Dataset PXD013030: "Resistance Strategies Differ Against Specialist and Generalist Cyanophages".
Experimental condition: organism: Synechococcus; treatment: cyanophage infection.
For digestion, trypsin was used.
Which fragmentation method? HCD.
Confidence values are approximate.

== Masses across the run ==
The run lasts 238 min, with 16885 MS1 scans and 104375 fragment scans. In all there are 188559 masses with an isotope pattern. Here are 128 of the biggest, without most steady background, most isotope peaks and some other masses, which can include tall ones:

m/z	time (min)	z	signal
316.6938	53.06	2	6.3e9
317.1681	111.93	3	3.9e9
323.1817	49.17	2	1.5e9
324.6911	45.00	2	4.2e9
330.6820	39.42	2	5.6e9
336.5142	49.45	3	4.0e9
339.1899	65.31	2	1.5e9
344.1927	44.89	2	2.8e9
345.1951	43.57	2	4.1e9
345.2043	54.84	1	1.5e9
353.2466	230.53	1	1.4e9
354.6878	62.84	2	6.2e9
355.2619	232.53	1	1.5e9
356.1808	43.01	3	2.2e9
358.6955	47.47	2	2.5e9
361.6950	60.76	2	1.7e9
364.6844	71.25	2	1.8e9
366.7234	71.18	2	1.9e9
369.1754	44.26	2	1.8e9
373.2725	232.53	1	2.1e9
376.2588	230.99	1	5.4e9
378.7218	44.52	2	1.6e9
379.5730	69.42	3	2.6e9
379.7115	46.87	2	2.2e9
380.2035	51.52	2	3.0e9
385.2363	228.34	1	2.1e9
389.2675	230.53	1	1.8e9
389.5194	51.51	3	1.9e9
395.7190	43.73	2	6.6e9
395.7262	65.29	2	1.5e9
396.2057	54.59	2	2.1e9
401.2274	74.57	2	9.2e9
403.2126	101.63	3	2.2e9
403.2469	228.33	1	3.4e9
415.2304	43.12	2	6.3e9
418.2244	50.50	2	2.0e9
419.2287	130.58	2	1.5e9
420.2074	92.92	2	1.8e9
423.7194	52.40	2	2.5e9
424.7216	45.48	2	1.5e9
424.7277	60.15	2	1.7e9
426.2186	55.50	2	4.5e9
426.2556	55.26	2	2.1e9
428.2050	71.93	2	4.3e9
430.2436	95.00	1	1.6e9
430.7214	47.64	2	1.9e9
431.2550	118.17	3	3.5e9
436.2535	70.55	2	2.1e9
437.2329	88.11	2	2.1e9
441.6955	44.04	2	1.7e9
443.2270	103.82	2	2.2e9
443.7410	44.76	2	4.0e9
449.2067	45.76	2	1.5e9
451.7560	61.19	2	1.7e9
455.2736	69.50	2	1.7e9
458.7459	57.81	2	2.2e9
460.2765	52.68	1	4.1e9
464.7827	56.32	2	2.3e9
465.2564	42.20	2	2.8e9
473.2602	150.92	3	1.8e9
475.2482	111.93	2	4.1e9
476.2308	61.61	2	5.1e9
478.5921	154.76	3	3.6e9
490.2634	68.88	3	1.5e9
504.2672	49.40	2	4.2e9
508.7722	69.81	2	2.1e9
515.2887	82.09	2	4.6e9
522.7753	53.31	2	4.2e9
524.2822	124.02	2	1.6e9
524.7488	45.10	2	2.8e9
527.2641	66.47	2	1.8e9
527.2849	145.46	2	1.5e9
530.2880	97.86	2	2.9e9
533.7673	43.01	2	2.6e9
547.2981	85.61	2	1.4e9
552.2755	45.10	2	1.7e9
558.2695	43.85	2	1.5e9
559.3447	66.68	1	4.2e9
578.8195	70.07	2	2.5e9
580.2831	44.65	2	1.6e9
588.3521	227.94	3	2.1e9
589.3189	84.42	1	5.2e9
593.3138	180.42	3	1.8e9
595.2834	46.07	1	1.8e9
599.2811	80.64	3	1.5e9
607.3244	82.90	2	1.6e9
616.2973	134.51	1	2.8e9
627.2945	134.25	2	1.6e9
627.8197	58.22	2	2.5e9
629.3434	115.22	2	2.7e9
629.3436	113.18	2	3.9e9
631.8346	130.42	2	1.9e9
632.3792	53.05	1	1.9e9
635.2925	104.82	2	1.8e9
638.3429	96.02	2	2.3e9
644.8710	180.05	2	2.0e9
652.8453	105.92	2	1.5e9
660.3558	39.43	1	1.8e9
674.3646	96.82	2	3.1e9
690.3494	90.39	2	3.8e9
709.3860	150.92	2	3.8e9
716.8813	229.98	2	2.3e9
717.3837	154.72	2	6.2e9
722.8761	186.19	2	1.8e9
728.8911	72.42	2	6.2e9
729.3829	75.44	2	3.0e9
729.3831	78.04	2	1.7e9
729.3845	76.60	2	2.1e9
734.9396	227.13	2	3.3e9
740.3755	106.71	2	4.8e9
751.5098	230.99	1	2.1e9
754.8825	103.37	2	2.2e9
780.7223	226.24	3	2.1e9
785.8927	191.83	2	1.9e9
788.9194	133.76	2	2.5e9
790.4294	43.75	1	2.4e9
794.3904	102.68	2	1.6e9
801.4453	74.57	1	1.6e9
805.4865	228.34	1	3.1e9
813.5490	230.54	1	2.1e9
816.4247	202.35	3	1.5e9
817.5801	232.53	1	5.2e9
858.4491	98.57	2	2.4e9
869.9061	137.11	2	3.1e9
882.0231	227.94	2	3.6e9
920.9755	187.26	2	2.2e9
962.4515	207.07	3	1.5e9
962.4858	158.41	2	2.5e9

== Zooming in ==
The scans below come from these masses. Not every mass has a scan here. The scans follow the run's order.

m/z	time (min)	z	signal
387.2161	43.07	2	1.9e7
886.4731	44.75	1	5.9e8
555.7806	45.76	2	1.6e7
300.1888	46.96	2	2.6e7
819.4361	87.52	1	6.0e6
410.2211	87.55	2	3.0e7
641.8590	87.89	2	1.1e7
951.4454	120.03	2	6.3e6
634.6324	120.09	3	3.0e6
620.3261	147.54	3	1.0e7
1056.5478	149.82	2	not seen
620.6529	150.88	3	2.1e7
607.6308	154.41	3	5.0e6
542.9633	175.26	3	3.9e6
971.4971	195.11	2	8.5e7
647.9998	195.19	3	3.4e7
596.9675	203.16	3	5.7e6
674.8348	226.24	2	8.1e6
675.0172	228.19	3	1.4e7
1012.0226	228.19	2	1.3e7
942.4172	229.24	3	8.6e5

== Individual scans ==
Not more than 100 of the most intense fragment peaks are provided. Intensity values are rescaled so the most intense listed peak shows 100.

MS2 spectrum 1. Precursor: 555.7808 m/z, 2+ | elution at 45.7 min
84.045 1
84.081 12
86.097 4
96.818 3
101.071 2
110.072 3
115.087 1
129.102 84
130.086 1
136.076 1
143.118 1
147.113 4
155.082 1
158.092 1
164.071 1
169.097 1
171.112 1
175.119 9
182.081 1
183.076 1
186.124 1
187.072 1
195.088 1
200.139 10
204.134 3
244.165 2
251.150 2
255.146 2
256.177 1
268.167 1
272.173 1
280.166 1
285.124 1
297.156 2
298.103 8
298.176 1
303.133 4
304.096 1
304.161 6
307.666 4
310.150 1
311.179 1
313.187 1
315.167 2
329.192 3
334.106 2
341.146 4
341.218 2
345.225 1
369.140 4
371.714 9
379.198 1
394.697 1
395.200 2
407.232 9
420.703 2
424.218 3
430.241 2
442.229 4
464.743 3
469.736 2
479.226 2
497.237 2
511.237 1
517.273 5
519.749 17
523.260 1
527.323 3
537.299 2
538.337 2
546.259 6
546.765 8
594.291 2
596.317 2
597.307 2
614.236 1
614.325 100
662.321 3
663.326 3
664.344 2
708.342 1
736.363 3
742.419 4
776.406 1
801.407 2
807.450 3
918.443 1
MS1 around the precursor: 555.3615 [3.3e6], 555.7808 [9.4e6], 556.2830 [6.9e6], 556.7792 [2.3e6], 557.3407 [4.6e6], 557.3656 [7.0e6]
Candidate peptides:
1. [Gln->pyro-Glu]-QADAKPSTGPR, secure, 99%
Matched peaks: 84.045 [a1+] | 84.081 [imm. K-NH3] | 101.071 [imm. Q] | 155.082 [a2+] | 158.092 [y1-NH3+] | 175.119 [y1+] | 183.076 [b2+] | 187.072 [internal-AD] | 200.139 [internal-AK] | 255.146 [y2-NH3+] | 272.173 [y2+] | 298.103 [b3+] | 307.666 [y6++] | 313.187 [internal-KPS] | 315.167 [internal-DAK] | 329.192 [y3+] | 341.146 [a4+] | 369.140 [b4+] | 371.714 [y7++] | 407.232 [y8++] | 430.241 [y4+] | 464.743 [y9++] | 479.226 [b5-H2O+] | 497.237 [b5+] | 517.273 [y5+] | 594.291 [b6+] | 596.317 [y6-H2O+] | 614.325 [y6+] | 742.419 [y7+]

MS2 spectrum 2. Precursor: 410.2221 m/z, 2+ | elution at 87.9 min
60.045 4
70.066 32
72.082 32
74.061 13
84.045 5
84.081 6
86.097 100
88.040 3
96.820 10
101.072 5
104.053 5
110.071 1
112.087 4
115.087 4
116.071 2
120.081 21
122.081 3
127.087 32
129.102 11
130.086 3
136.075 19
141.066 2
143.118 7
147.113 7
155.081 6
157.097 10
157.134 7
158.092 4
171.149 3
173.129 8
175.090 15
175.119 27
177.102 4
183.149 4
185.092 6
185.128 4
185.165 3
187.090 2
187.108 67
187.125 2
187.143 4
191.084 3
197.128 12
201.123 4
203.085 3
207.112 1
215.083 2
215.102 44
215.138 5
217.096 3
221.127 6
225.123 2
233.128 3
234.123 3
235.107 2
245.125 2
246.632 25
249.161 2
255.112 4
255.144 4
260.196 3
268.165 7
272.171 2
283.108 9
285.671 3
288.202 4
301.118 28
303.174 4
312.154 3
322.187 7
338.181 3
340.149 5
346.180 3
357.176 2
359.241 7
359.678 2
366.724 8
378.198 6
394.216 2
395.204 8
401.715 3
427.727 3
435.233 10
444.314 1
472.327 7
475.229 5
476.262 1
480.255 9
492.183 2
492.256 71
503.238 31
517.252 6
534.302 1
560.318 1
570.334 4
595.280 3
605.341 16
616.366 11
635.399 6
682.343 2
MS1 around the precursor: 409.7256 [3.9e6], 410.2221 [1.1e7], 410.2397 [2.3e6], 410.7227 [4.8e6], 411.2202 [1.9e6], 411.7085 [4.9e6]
Candidate peptides:
1. DVLPGYR, secure, 98%
Matched peaks: 70.066 [imm. P] | 72.082 [imm. V] | 86.097 [imm. L/I] | 88.040 [a1+] | 112.087 [imm. R-NH3] | 127.087 [internal-PG-CO] | 136.075 [imm. Y] | 155.081 [internal-PG] | 158.092 [y1-NH3+] | 175.119 [y1+] | 187.108 [a2+] | 215.102 [b2+] | 246.632 [y4++] | 268.165 [internal-LPG] | 303.174 [y5++] | 338.181 [y2+] | 395.204 [y3+] | 475.229 [y4-NH3+] | 492.256 [y4+] | 605.341 [y5+]

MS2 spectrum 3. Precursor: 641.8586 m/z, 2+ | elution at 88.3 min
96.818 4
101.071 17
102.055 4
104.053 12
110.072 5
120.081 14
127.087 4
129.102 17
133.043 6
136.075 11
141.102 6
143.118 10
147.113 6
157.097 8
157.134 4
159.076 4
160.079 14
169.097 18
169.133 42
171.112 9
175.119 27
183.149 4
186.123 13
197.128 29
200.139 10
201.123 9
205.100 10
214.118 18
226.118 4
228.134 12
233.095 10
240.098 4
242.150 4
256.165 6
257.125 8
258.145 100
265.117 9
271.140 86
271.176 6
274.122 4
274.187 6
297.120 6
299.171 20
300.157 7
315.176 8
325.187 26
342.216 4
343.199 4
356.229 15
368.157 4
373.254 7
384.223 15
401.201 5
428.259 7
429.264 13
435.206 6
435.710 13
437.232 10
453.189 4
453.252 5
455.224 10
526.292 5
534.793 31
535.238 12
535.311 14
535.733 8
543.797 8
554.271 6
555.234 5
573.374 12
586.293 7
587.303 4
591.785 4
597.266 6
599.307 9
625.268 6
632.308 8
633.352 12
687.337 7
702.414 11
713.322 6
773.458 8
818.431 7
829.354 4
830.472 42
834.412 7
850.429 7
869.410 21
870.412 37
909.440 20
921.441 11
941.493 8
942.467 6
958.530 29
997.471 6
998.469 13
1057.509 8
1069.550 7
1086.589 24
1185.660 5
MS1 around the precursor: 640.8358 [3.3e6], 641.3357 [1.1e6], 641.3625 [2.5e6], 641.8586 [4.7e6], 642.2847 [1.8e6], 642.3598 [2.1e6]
Candidate peptides:
1. PVQQGAESIVVR, secure, 99%
Matched peaks: 101.071 [imm. Q] | 102.055 [imm. E] | 169.133 [a2+] | 175.119 [y1+] | 197.128 [b2+] | 257.125 [internal-QGA] | 274.187 [y2+] | 325.187 [b3+] | 343.199 [y6-NH3++] | 356.229 [y3-NH3+] | 373.254 [y3+] | 401.201 [internal-AESI] | 534.793 [y10-H2O++] | 543.797 [y10++] | 573.374 [y5+] | 633.352 [precursor-NH3++] | 702.414 [y6+] | 773.458 [y7+] | 830.472 [y8+] | 958.530 [y9+] | 1086.589 [y10+] | 1185.660 [y11+]

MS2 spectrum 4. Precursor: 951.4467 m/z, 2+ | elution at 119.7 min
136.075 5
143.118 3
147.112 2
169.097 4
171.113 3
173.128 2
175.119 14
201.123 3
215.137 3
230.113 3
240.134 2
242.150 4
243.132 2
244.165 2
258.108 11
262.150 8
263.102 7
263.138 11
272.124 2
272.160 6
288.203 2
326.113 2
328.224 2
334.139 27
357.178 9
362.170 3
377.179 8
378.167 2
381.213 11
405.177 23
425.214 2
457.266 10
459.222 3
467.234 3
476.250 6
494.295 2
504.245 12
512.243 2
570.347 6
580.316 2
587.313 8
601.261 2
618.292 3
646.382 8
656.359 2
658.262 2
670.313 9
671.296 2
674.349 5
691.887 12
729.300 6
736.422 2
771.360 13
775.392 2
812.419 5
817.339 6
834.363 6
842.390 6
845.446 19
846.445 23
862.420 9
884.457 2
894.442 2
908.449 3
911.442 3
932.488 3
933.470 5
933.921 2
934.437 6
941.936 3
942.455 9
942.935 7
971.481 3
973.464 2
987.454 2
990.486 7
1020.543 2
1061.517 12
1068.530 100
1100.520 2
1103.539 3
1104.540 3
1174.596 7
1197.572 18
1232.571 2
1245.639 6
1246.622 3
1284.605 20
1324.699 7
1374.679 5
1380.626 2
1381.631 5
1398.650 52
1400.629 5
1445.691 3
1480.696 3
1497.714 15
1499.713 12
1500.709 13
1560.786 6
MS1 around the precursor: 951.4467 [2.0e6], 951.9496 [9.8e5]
Candidate peptides:
1. FDAAVNSEPSLTGTSSYR, secure, 99%
Matched peaks: 136.075 [imm. Y] | 143.118 [internal-AV-CO] | 171.113 [internal-AV] | 173.128 [internal-SL-CO] | 175.119 [y1+] | 201.123 [internal-SL] | 215.137 [internal-LT] | 242.150 [internal-AAV] | 258.108 [internal-DAA] | 263.102 [b2+] | 272.160 [internal-LTG] | 334.139 [b3+] | 357.178 [internal-DAAV] | 377.179 [a4+] | 405.177 [b4+] | 425.214 [y3+] | 476.250 [a5+] | 504.245 [b5+] | 512.243 [y4+] | 601.261 [b6-NH3+] | 618.292 [b6+] | 670.313 [y6+] | 771.360 [y7+] | 817.339 [b8-NH3+] | 834.363 [b8+] | 942.935 [precursor-NH3++] | 971.481 [y9+] | 1068.530 [y10+] | 1197.572 [y11+] | 1232.571 [b12+] | 1284.605 [y12+] | 1380.626 [y13-H2O+] | 1381.631 [y13-NH3+] | 1398.650 [y13+] | 1480.696 [y14-NH3+] | 1497.714 [y14+]

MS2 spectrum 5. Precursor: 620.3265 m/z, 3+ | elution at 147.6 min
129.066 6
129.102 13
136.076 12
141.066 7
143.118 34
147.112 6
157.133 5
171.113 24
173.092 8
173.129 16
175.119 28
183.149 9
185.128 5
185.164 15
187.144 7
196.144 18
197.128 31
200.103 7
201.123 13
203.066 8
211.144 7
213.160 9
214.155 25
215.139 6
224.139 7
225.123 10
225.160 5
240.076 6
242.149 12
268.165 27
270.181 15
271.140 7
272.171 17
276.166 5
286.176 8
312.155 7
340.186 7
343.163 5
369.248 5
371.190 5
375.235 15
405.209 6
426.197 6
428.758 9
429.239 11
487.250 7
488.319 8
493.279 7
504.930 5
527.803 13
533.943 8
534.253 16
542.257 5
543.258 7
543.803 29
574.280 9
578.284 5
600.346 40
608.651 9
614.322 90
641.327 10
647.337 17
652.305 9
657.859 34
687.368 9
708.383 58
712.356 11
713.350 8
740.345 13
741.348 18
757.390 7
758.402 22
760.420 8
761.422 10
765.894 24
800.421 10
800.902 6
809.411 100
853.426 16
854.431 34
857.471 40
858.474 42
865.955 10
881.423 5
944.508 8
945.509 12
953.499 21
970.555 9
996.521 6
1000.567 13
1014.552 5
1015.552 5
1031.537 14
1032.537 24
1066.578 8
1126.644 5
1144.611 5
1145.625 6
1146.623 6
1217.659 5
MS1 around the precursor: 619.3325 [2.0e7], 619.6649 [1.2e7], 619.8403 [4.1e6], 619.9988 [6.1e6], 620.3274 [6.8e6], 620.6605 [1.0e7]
Candidate peptides:
1. QLSDTDITEQINGLRR, secure, 99%
Matched peaks: 175.119 [y1+] | 214.155 [a2+] | 224.139 [b2-H2O+] | 225.123 [b2-NH3+] | 242.149 [b2+] | 312.155 [b3-NH3+] | 371.190 [internal-EQI] | 426.197 [b4-H2O+] | 428.758 [y7++] | 493.279 [y8++] | 543.803 [y9++] | 600.346 [y10++] | 614.322 [precursor-H2O+++] | 657.859 [y11++] | 708.383 [y12++] | 757.390 [y13-NH3++] | 765.894 [y13++] | 800.902 [y14-NH3++] | 809.411 [y14++] | 865.955 [y15++]

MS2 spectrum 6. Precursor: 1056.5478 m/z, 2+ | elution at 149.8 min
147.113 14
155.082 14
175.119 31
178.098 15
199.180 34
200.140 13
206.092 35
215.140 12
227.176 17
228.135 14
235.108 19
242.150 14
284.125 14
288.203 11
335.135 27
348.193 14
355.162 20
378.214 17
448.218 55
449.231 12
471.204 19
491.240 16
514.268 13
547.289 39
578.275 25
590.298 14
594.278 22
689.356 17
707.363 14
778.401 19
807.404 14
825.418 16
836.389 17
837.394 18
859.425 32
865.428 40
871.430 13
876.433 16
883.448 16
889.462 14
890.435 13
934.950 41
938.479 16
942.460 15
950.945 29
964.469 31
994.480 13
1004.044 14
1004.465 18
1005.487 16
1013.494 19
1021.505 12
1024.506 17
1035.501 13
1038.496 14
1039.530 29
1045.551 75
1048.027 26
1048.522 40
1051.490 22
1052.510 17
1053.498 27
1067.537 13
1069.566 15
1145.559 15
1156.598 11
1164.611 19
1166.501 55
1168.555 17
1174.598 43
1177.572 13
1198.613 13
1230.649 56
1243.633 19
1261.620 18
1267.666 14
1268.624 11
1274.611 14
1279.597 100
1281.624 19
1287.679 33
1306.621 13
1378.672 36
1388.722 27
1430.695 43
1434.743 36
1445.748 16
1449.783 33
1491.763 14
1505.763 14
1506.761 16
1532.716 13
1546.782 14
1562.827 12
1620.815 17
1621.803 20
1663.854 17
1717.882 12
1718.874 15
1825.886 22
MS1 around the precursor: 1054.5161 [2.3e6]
Candidate peptides:
1. SFITTQFIEPSQESEIKK, secure, 99%
Matched peaks: 147.113 [y1+] | 235.108 [b2+] | 348.193 [b3+] | 449.231 [b4+] | 514.268 [y9-H2O++] | 807.404 [b7-H2O+] | 825.418 [b7+] | 1004.044 [y17-H2O++] | 1045.551 [y9+] | 1048.027 [precursor-NH3++] | 1048.522 [precursor-NH3++ iso1] | 1067.537 [b9+] | 1156.598 [y10-H2O+] | 1164.611 [b10+] | 1174.598 [y10+] | 1287.679 [y11+] | 1434.743 [y12+] | 1562.827 [y13+] | 1663.854 [y14+]

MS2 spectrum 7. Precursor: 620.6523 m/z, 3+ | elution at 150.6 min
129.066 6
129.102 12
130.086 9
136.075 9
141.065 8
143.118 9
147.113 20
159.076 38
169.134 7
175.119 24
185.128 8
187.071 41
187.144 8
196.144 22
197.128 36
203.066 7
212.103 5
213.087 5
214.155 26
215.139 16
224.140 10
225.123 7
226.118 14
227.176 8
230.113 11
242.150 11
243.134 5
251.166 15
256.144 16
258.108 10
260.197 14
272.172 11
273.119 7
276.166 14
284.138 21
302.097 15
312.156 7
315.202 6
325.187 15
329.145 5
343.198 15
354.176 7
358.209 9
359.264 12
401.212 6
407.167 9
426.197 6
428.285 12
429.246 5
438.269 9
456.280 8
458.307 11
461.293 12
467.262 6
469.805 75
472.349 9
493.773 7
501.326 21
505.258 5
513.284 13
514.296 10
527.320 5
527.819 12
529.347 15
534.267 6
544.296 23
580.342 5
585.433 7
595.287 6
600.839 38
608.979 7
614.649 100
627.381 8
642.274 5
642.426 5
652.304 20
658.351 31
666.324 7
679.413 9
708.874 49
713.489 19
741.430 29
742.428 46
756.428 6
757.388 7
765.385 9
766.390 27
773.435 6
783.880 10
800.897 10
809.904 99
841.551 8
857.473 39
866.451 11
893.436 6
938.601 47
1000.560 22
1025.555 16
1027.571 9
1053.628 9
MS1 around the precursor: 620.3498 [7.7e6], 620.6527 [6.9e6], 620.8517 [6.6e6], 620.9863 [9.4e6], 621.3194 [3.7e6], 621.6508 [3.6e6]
Compared with scan 5, the neutral mass is about 0.98 Da heavier. Shared peaks include scan 5's b2+ and y1+. Shifted by that mass, divided by the ion's charge: scan 5's y7++ to 429.246, y8++ to 493.773, y9++ to 544.296, y10++ to 600.839, y11++ to 658.351.
Candidate peptides:
1. QLSDTDITEQIN[Deamidated]GLRR, probable, 95%
Matched peaks: 175.119 [y1+] | 214.155 [a2+] | 224.140 [b2-H2O+] | 225.123 [b2-NH3+] | 242.150 [b2+] | 251.166 [y4++] | 312.156 [b3-NH3+] | 426.197 [b4-H2O+] | 429.246 [y7++] | 493.773 [y8++] | 501.326 [y4+] | 544.296 [y9++] | 600.839 [y10++] | 614.649 [precursor-H2O+++] | 642.274 [b6-H2O+] | 658.351 [y11++] | 708.874 [y12++] | 757.388 [y13-H2O++] | 766.390 [y13++] | 800.897 [y14-H2O++] | 809.904 [y14++] | 866.451 [y15++]

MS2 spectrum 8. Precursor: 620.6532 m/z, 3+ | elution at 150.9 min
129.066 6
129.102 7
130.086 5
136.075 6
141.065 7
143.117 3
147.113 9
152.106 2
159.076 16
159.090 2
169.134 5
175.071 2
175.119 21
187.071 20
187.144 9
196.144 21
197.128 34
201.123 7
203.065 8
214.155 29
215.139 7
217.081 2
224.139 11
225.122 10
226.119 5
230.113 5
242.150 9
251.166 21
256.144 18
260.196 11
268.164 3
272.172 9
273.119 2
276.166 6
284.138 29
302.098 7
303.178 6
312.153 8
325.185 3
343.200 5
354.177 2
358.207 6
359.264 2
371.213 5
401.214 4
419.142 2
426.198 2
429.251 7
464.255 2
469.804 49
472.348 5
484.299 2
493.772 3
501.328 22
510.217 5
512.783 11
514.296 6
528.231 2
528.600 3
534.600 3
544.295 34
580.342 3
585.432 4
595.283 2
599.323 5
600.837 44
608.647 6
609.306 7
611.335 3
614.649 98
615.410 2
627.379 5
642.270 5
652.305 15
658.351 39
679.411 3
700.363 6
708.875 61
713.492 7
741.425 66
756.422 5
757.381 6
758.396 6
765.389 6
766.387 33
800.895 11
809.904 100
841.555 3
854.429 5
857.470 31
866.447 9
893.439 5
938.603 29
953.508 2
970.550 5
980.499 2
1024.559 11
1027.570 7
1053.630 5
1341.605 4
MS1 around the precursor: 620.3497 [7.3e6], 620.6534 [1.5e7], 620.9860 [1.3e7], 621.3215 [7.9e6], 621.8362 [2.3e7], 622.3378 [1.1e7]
Same precursor as scan 7 and at about the same time. Shared peaks include that scan's y8++, y9++, y10++, y11++, y12++, y13++, y14++ and y15++.
Candidate peptides:
1. QLSDTDITEQIN[Deamidated]GLRR, secure, 99%
Matched peaks: 175.071 [internal-SD-CO] | 175.119 [y1+] | 187.144 [internal-IT-CO] | 197.128 [internal-IT-H2O] | 201.123 [internal-LS] | 203.065 [internal-SD] | 214.155 [a2+] | 215.139 [internal-IT] | 217.081 [internal-DT] | 224.139 [b2-H2O+] | 225.122 [b2-NH3+] | 242.150 [b2+] | 251.166 [y4++] | 312.153 [b3-NH3+] | 419.142 [internal-SDTD] | 426.198 [b4-H2O+] | 429.251 [y7++] | 484.299 [y4-NH3+] | 493.772 [y8++] | 501.328 [y4+] | 528.231 [b5-NH3+] | 544.295 [y9++] | 599.323 [y5-NH3+] | 600.837 [y10++] | 614.649 [precursor-H2O+++] | 642.270 [b6-H2O+] | 658.351 [y11++] | 700.363 [y12-NH3++] | 708.875 [y12++] | 757.381 [y13-H2O++] | 766.387 [y13++] | 800.895 [y14-H2O++] | 809.904 [y14++] | 866.447 [y15++] | 1341.605 [b12-H2O+]

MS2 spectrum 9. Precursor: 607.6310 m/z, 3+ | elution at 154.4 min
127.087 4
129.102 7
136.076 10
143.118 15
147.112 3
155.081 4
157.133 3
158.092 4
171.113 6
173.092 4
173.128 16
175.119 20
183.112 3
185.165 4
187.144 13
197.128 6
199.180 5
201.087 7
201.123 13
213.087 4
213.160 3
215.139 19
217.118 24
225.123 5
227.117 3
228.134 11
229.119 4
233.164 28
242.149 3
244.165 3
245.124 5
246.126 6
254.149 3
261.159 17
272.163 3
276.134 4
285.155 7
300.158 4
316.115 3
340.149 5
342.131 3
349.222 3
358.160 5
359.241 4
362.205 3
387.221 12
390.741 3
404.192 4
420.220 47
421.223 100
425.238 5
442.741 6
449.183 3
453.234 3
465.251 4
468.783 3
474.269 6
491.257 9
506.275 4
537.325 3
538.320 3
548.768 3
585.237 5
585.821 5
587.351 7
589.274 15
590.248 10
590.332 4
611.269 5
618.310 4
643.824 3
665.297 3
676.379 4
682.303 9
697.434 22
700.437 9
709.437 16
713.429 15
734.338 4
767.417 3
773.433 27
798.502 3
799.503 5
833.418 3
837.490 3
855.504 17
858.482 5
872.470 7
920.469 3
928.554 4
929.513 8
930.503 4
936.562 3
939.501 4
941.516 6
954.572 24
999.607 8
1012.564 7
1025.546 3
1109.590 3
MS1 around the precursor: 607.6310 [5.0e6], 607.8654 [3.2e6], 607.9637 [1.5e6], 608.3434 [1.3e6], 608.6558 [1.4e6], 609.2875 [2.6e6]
Candidate peptides:
1. ELDIAETEM[Oxidation]PGLM[Oxidation]ALR, probable, 90%
Matched peaks: 158.092 [y1-NH3+] | 175.119 [y1+] | 215.139 [a2+] | 225.123 [b2-H2O+] | 340.149 [b3-H2O+] | 358.160 [b3+] | 359.241 [y3+] | 387.221 [y7++] | 453.234 [b4-H2O+] | 506.275 [y4+] | 676.379 [y6+] | 709.437 [y7-CH4SO+] | 773.433 [y7+] | 920.469 [y8+]

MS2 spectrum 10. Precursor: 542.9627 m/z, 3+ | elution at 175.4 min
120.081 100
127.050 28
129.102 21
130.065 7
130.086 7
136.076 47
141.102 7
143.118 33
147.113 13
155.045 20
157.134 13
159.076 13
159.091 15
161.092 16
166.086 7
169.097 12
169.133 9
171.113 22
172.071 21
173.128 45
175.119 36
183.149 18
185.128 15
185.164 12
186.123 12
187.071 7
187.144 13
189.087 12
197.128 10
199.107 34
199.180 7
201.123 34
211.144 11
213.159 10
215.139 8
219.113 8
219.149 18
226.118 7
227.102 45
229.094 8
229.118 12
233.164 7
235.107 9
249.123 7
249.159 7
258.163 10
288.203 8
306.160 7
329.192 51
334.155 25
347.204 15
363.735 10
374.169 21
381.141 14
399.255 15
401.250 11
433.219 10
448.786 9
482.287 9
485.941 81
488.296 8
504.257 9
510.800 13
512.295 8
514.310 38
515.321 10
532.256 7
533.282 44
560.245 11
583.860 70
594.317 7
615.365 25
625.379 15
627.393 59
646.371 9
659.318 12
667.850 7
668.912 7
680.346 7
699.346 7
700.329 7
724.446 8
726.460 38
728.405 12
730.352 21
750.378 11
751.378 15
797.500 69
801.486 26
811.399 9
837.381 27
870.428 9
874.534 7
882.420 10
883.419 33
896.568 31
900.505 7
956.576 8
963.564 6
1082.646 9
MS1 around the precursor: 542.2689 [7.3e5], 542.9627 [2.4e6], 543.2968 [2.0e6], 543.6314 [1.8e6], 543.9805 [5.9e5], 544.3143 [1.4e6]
Candidate peptides:
1. GNPEFWVAVIK[Carbamidomethyl]PGR, probable, 90%
Matched peaks: 120.081 [imm. F] | 155.045 [b2-NH3+] | 159.091 [imm. W] | 172.071 [b2+] | 175.119 [y1+] | 329.192 [y3+] | 363.735 [y6++] | 374.169 [internal-PEF] | 381.141 [b4-NH3+] | 399.255 [y7++] | 433.219 [internal-FWV] | 448.786 [y8++] | 485.941 [y12+++] | 504.257 [internal-FWVA] | 514.310 [y4+] | 615.365 [y10++] | 627.393 [y5+] | 659.318 [internal-PEFWV] | 726.460 [y6+] | 728.405 [y12++] | 730.352 [internal-PEFWVA] | 797.500 [y7+] | 896.568 [y8+] | 1082.646 [y9+]

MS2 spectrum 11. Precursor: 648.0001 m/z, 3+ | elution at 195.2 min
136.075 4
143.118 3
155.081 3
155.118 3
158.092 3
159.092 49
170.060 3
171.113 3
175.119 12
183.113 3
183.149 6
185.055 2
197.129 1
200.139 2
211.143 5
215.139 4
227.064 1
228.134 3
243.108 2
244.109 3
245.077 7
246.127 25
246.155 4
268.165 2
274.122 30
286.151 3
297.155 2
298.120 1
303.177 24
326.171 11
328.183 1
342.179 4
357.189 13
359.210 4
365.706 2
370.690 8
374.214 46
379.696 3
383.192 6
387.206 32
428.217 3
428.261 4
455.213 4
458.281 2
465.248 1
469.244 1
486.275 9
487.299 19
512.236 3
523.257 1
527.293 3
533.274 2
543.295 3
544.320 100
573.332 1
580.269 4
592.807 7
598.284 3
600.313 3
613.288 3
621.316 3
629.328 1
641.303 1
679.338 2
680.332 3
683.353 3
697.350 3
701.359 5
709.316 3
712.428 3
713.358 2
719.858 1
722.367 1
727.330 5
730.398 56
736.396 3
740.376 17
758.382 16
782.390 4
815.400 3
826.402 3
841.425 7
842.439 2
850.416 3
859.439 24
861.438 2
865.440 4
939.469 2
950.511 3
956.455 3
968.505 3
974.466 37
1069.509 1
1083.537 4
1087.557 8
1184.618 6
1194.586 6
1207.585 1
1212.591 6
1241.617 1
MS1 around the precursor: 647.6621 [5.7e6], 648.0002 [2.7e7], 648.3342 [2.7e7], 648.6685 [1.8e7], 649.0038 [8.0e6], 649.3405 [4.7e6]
Candidate peptides:
1. C[Carbamidomethyl]LIVGGTGPLDEWGIAGAR, secure, 99%
Matched peaks: 143.118 [internal-GI-CO] | 155.081 [internal-GP] | 158.092 [y1-NH3+] | 159.092 [imm. W] | 171.113 [internal-GI] | 175.119 [y1+] | 183.149 [internal-PL-CO] | 211.143 [internal-PL] | 227.064 [internal-DE-H2O] | 244.109 [internal-WG] | 245.077 [internal-DE] | 246.127 [a2+] | 246.155 [y2+] | 268.165 [internal-GPL] | 274.122 [b2+] | 286.151 [y3-NH3+] | 303.177 [y3+] | 326.171 [internal-PLD] | 357.189 [y4-NH3+] | 359.210 [a3+] | 365.706 [y7++] | 374.214 [y4+] | 383.192 [internal-GPLD] | 387.206 [b3+] | 455.213 [internal-PLDE] | 458.281 [a4+] | 486.275 [b4+] | 487.299 [y5+] | 527.293 [y6-NH3+] | 543.295 [b5+] | 544.320 [y6+] | 592.807 [y11++] | 600.313 [b6+] | 621.316 [y12++] | 683.353 [b7-H2O+] | 701.359 [b7+] | 719.858 [y15-H2O++] | 730.398 [y7+] | 740.376 [b8-H2O+] | 758.382 [b8+] | 841.425 [y8-H2O+] | 859.439 [y8+] | 950.511 [b10-H2O+] | 956.455 [y9-H2O+] | 974.466 [y9+] | 1083.537 [b11+] | 1087.557 [y10+] | 1184.618 [y11+] | 1194.586 [b12-H2O+] | 1212.591 [b12+] | 1241.617 [y12+]

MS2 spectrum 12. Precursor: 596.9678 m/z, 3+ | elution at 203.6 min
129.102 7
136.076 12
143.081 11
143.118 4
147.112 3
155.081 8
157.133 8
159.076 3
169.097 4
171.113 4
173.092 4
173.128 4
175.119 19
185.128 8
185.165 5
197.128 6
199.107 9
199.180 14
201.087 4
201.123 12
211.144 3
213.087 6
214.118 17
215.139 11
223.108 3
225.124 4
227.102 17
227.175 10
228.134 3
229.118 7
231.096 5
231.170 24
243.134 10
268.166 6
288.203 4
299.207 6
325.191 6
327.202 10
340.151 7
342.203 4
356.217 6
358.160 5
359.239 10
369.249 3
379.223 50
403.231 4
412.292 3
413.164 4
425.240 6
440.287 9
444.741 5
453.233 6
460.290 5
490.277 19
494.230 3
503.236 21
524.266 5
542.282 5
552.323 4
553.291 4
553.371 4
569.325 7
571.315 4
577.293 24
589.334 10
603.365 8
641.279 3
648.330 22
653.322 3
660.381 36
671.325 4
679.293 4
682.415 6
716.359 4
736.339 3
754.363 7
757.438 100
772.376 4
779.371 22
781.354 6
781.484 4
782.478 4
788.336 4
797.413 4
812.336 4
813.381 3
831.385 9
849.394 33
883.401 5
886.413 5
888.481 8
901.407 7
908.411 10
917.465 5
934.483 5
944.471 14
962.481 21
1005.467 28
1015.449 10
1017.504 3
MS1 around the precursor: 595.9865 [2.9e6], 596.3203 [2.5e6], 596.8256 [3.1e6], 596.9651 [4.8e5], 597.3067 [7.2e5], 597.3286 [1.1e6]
Against scan 9, the neutral mass is about 31.99 Da lighter. Recurring here: scan 9's b3+, y1+ and y3+. Moved by the same mass: that scan's y8+ to 888.481.
Candidate peptides:
1. ELDIAETEMPGLMALR, secure, 99%
Matched peaks: 175.119 [y1+] | 215.139 [a2+] | 225.124 [b2-H2O+] | 243.134 [b2+] | 268.166 [internal-PGL] | 288.203 [y2+] | 340.151 [b3-H2O+] | 342.203 [internal-LDI] | 358.160 [b3+] | 359.239 [y3+] | 379.223 [y7++] | 444.741 [y8++] | 453.233 [b4-H2O+] | 490.277 [y4+] | 524.266 [b5-H2O+] | 542.282 [b5+] | 603.365 [y5+] | 653.322 [b6-H2O+] | 660.381 [y6+] | 671.325 [b6+] | 716.359 [y13++] | 754.363 [b7-H2O+] | 757.438 [y7+] | 772.376 [b7+] | 883.401 [b8-H2O+] | 888.481 [y8+] | 901.407 [b8+]

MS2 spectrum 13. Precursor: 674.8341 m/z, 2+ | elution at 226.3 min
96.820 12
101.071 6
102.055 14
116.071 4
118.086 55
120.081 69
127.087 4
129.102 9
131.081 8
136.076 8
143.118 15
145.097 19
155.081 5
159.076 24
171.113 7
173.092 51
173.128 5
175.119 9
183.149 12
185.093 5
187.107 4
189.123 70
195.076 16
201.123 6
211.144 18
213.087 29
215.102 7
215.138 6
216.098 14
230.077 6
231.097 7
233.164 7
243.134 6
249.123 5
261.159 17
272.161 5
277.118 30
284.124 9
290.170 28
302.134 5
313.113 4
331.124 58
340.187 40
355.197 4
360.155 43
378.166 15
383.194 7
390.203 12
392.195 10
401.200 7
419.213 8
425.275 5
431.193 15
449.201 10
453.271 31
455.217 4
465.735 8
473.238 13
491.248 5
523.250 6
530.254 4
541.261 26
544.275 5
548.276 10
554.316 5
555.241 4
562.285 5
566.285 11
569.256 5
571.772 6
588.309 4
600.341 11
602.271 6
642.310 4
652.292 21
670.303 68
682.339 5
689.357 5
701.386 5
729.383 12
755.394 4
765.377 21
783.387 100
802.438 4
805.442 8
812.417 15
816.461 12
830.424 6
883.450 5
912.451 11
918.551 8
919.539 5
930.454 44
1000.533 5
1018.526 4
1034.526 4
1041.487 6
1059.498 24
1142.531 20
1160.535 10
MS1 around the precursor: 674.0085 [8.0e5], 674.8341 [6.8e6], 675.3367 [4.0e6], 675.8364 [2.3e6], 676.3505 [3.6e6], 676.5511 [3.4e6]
Candidate peptides:
1. TGGDPLELFETAV, secure, 99%
Matched peaks: 102.055 [imm. E] | 118.086 [y1+] | 120.081 [imm. F] | 131.081 [a2+] | 145.097 [internal-TA-CO] | 155.081 [internal-TA-H2O] | 159.076 [b2+] | 171.113 [y2-H2O+] | 173.092 [internal-TA] | 183.149 [internal-PL-CO] | 185.093 [internal-DP-CO] | 189.123 [y2+] | 211.144 [internal-PL] | 213.087 [internal-DP] | 215.138 [internal-LE-CO] | 216.098 [b3+] | 230.077 [internal-GGD] | 231.097 [internal-ET] | 233.164 [internal-LF-CO] | 243.134 [internal-LE] | 249.123 [internal-FE-CO] | 261.159 [internal-LF] | 272.161 [y3-H2O+] | 277.118 [internal-FE] | 284.124 [internal-ETA-H2O] | 290.170 [y3+] | 302.134 [internal-ETA] | 313.113 [b4-H2O+] | 331.124 [b4+] | 340.187 [internal-PLE] | 360.155 [internal-FET-H2O] | 378.166 [internal-FET] | 383.194 [internal-GDPL] | 390.203 [internal-ELF] | 401.200 [y4-H2O+] | 419.213 [y4+] | 449.201 [internal-FETA] | 453.271 [internal-PLEL] | 491.248 [internal-LFET] | 523.250 [b6-H2O+] | 541.261 [b6+] | 548.276 [y5-H2O+] | 566.285 [y5+] | 600.341 [internal-PLELF] | 642.310 [a7+] | 652.292 [b7-H2O+] | 670.303 [b7+] | 729.383 [internal-PLELFE] | 755.394 [a8+] | 765.377 [b8-H2O+] | 783.387 [b8+] | 912.451 [b9-H2O+] | 930.454 [b9+] | 1000.533 [y9-H2O+] | 1041.487 [b10-H2O+] | 1059.498 [b10+] | 1142.531 [b11-H2O+] | 1160.535 [b11+]

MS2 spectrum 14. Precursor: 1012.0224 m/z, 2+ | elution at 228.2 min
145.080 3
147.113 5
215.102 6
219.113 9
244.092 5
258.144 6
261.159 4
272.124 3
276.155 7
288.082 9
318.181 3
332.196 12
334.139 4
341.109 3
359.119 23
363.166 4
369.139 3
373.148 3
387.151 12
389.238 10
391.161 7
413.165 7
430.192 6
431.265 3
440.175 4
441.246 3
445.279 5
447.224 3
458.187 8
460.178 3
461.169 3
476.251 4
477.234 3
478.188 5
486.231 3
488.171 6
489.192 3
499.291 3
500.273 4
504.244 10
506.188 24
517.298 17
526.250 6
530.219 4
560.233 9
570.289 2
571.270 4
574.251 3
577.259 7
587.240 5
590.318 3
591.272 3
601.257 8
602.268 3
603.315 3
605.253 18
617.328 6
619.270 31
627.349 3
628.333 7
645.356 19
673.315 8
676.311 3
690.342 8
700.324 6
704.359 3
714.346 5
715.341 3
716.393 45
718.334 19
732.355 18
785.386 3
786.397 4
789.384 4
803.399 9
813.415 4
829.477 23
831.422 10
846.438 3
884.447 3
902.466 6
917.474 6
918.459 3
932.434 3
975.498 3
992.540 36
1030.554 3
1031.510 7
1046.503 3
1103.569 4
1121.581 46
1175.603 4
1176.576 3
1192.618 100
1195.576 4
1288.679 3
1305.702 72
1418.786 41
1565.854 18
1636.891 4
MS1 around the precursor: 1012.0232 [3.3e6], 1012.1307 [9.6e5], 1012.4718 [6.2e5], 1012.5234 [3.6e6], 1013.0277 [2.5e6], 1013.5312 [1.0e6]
Candidate peptides:
1. VDGDAFLLAEYIAQQLEK, secure, 99%
Matched peaks: 147.113 [y1+] | 215.102 [b2+] | 219.113 [internal-AF] | 244.092 [internal-GDA] | 258.144 [y2-H2O+] | 261.159 [internal-FL] | 272.124 [b3+] | 276.155 [y2+] | 288.082 [internal-DGD] | 332.196 [internal-AFL] | 334.139 [internal-DAF] | 359.119 [internal-DGDA] | 369.139 [b4-H2O+] | 387.151 [b4+] | 389.238 [y3+] | 391.161 [internal-GDAF] | 430.192 [a5+] | 440.175 [b5-H2O+] | 441.246 [internal-IAQQ] | 445.279 [internal-AFLL] | 447.224 [internal-DAFL] | 458.187 [b5+] | 476.251 [internal-YIAQ] | 477.234 [internal-LAEY] | 499.291 [y4-H2O+] | 500.273 [y4-NH3+] | 517.298 [y4+] | 577.259 [a6+] | 587.240 [b6-H2O+] | 605.253 [b6+] | 627.349 [y5-H2O+] | 628.333 [y5-NH3+] | 645.356 [y5+] | 690.342 [a7+] | 700.324 [b7-H2O+] | 716.393 [y6+] | 718.334 [b7+] | 813.415 [b8-H2O+] | 829.477 [y7+] | 831.422 [b8+] | 884.447 [b9-H2O+] | 902.466 [b9+] | 992.540 [y8+] | 1031.510 [b10+] | 1103.569 [y9-H2O+] | 1121.581 [y9+] | 1192.618 [y10+] | 1288.679 [y11-NH3+] | 1305.702 [y11+] | 1418.786 [y12+] | 1565.854 [y13+] | 1636.891 [y14+]

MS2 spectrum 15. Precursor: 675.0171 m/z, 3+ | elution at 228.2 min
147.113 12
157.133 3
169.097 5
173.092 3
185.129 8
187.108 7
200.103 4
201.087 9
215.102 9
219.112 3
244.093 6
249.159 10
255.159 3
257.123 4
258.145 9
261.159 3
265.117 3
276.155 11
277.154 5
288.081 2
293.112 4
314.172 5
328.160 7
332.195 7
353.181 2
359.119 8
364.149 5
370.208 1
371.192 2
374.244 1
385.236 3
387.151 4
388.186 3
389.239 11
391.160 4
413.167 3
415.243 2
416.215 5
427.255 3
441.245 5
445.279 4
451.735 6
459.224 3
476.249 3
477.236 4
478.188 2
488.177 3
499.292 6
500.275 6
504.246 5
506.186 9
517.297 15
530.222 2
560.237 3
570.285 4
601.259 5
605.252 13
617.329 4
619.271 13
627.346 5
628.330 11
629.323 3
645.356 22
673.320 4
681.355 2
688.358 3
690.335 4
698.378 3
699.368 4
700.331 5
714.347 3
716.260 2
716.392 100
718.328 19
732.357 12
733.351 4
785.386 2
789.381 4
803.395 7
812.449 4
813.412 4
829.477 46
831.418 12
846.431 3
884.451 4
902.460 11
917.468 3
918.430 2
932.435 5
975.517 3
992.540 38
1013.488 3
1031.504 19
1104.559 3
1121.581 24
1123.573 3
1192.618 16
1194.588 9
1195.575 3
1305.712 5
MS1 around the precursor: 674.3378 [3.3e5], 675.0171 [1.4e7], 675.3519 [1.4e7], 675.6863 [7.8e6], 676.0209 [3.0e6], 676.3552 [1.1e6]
Same neutral mass as scan 14, in a different charge state and at about the same time. Shared peaks include scan 14's y4+, y5+, y6+, y7+, y8+, y9+, y10+ and y11+.
Candidate peptides:
1. VDGDAFLLAEYIAQQLEK, secure, 99%
Matched peaks: 147.113 [y1+] | 157.133 [internal-LA-CO] | 173.092 [internal-AE-CO] | 185.129 [internal-LA] | 187.108 [a2+] | 200.103 [internal-AQ] | 201.087 [internal-AE] | 215.102 [b2+] | 219.112 [internal-AF] | 244.093 [internal-GDA] | 249.159 [internal-YI-CO] | 257.123 [internal-QQ] | 258.145 [y2-H2O+] | 261.159 [internal-FL] | 265.117 [internal-EY-CO] | 276.155 [y2+] | 277.154 [internal-YI] | 288.081 [internal-DGD] | 293.112 [internal-EY] | 314.172 [internal-LAE] | 328.160 [internal-AQQ] | 332.195 [internal-AFL] | 353.181 [internal-QLE-H2O] | 359.119 [internal-DGDA] | 364.149 [internal-AEY] | 370.208 [internal-QQL] | 371.192 [internal-QLE] | 374.244 [internal-FLL] | 387.151 [b4+] | 389.239 [y3+] | 391.160 [internal-GDAF] | 415.243 [y7++] | 427.255 [internal-LLAE] | 441.245 [internal-IAQQ] | 445.279 [internal-AFLL] | 476.249 [internal-YIAQ] | 477.236 [internal-LAEY] | 499.292 [y4-H2O+] | 500.275 [y4-NH3+] | 517.297 [y4+] | 605.252 [b6+] | 627.346 [y5-H2O+] | 628.330 [y5-NH3+] | 645.356 [y5+] | 698.378 [y6-H2O+] | 699.368 [y6-NH3+] | 700.331 [b7-H2O+] | 716.392 [y6+] | 812.449 [y7-NH3+] | 813.412 [b8-H2O+] | 829.477 [y7+] | 831.418 [b8+] | 884.451 [b9-H2O+] | 902.460 [b9+] | 975.517 [y8-NH3+] | 992.540 [y8+] | 1013.488 [b10-H2O+] | 1031.504 [b10+] | 1104.559 [y9-NH3+] | 1121.581 [y9+] | 1192.618 [y10+] | 1305.712 [y11+]

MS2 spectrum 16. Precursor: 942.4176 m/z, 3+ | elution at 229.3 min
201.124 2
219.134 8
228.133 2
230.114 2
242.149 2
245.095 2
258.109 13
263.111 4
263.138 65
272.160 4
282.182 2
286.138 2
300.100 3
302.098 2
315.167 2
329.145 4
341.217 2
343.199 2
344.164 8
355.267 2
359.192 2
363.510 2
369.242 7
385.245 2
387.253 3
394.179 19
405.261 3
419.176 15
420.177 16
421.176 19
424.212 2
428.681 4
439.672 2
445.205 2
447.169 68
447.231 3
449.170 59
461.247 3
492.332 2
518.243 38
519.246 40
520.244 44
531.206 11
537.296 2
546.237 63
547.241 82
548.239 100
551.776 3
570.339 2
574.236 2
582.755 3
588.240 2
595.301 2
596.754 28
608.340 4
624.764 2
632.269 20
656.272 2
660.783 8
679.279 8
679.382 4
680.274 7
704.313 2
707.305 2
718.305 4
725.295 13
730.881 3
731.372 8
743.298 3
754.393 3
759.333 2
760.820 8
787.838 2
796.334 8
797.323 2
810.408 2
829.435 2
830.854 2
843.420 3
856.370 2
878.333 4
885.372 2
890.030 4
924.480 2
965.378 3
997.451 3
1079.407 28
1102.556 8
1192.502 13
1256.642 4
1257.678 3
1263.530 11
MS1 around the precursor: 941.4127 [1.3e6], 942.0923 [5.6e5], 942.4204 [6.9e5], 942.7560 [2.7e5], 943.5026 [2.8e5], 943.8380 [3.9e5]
Candidate peptides:
1. M[Oxidation]PVTTGDC[Carbamidomethyl]SNIAGEAASYFDMVISAIS isolated at M+2, probable, 90%
Matched peaks: 201.124 [y2-H2O+] | 219.134 [y2+] | 245.095 [b2+] | 272.160 [y3-H2O+] | 344.164 [b3+] | 359.192 [y4-H2O+] | 445.205 [b4+] | 718.305 [b7+] | 878.333 [b8+] | 965.378 [b9+] | 1079.407 [b10+] | 1192.502 [b11+] | 1263.530 [b12+]

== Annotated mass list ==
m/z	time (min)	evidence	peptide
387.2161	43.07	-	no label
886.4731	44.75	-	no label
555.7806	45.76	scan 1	[Gln->pyro-Glu]-QADAKPSTGPR
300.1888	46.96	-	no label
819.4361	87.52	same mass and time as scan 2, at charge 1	DVLPGYR
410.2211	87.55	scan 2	DVLPGYR
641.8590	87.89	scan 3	PVQQGAESIVVR
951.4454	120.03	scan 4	FDAAVNSEPSLTGTSSYR
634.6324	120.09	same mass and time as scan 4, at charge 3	FDAAVNSEPSLTGTSSYR
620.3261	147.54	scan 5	QLSDTDITEQINGLRR
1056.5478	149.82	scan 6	SFITTQFIEPSQESEIKK
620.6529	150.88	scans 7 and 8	QLSDTDITEQIN[Deamidated]GLRR
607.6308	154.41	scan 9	ELDIAETEM[Oxidation]PGLM[Oxidation]ALR
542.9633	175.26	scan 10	GNPEFWVAVIK[Carbamidomethyl]PGR
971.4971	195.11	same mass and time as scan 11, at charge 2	C[Carbamidomethyl]LIVGGTGPLDEWGIAGAR
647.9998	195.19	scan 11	C[Carbamidomethyl]LIVGGTGPLDEWGIAGAR
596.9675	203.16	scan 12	ELDIAETEMPGLMALR
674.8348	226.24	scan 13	TGGDPLELFETAV
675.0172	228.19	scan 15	VDGDAFLLAEYIAQQLEK
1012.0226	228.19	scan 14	VDGDAFLLAEYIAQQLEK
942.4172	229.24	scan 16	M[Oxidation]PVTTGDC[Carbamidomethyl]SNIAGEAASYFDMVISAIS isolated at M+2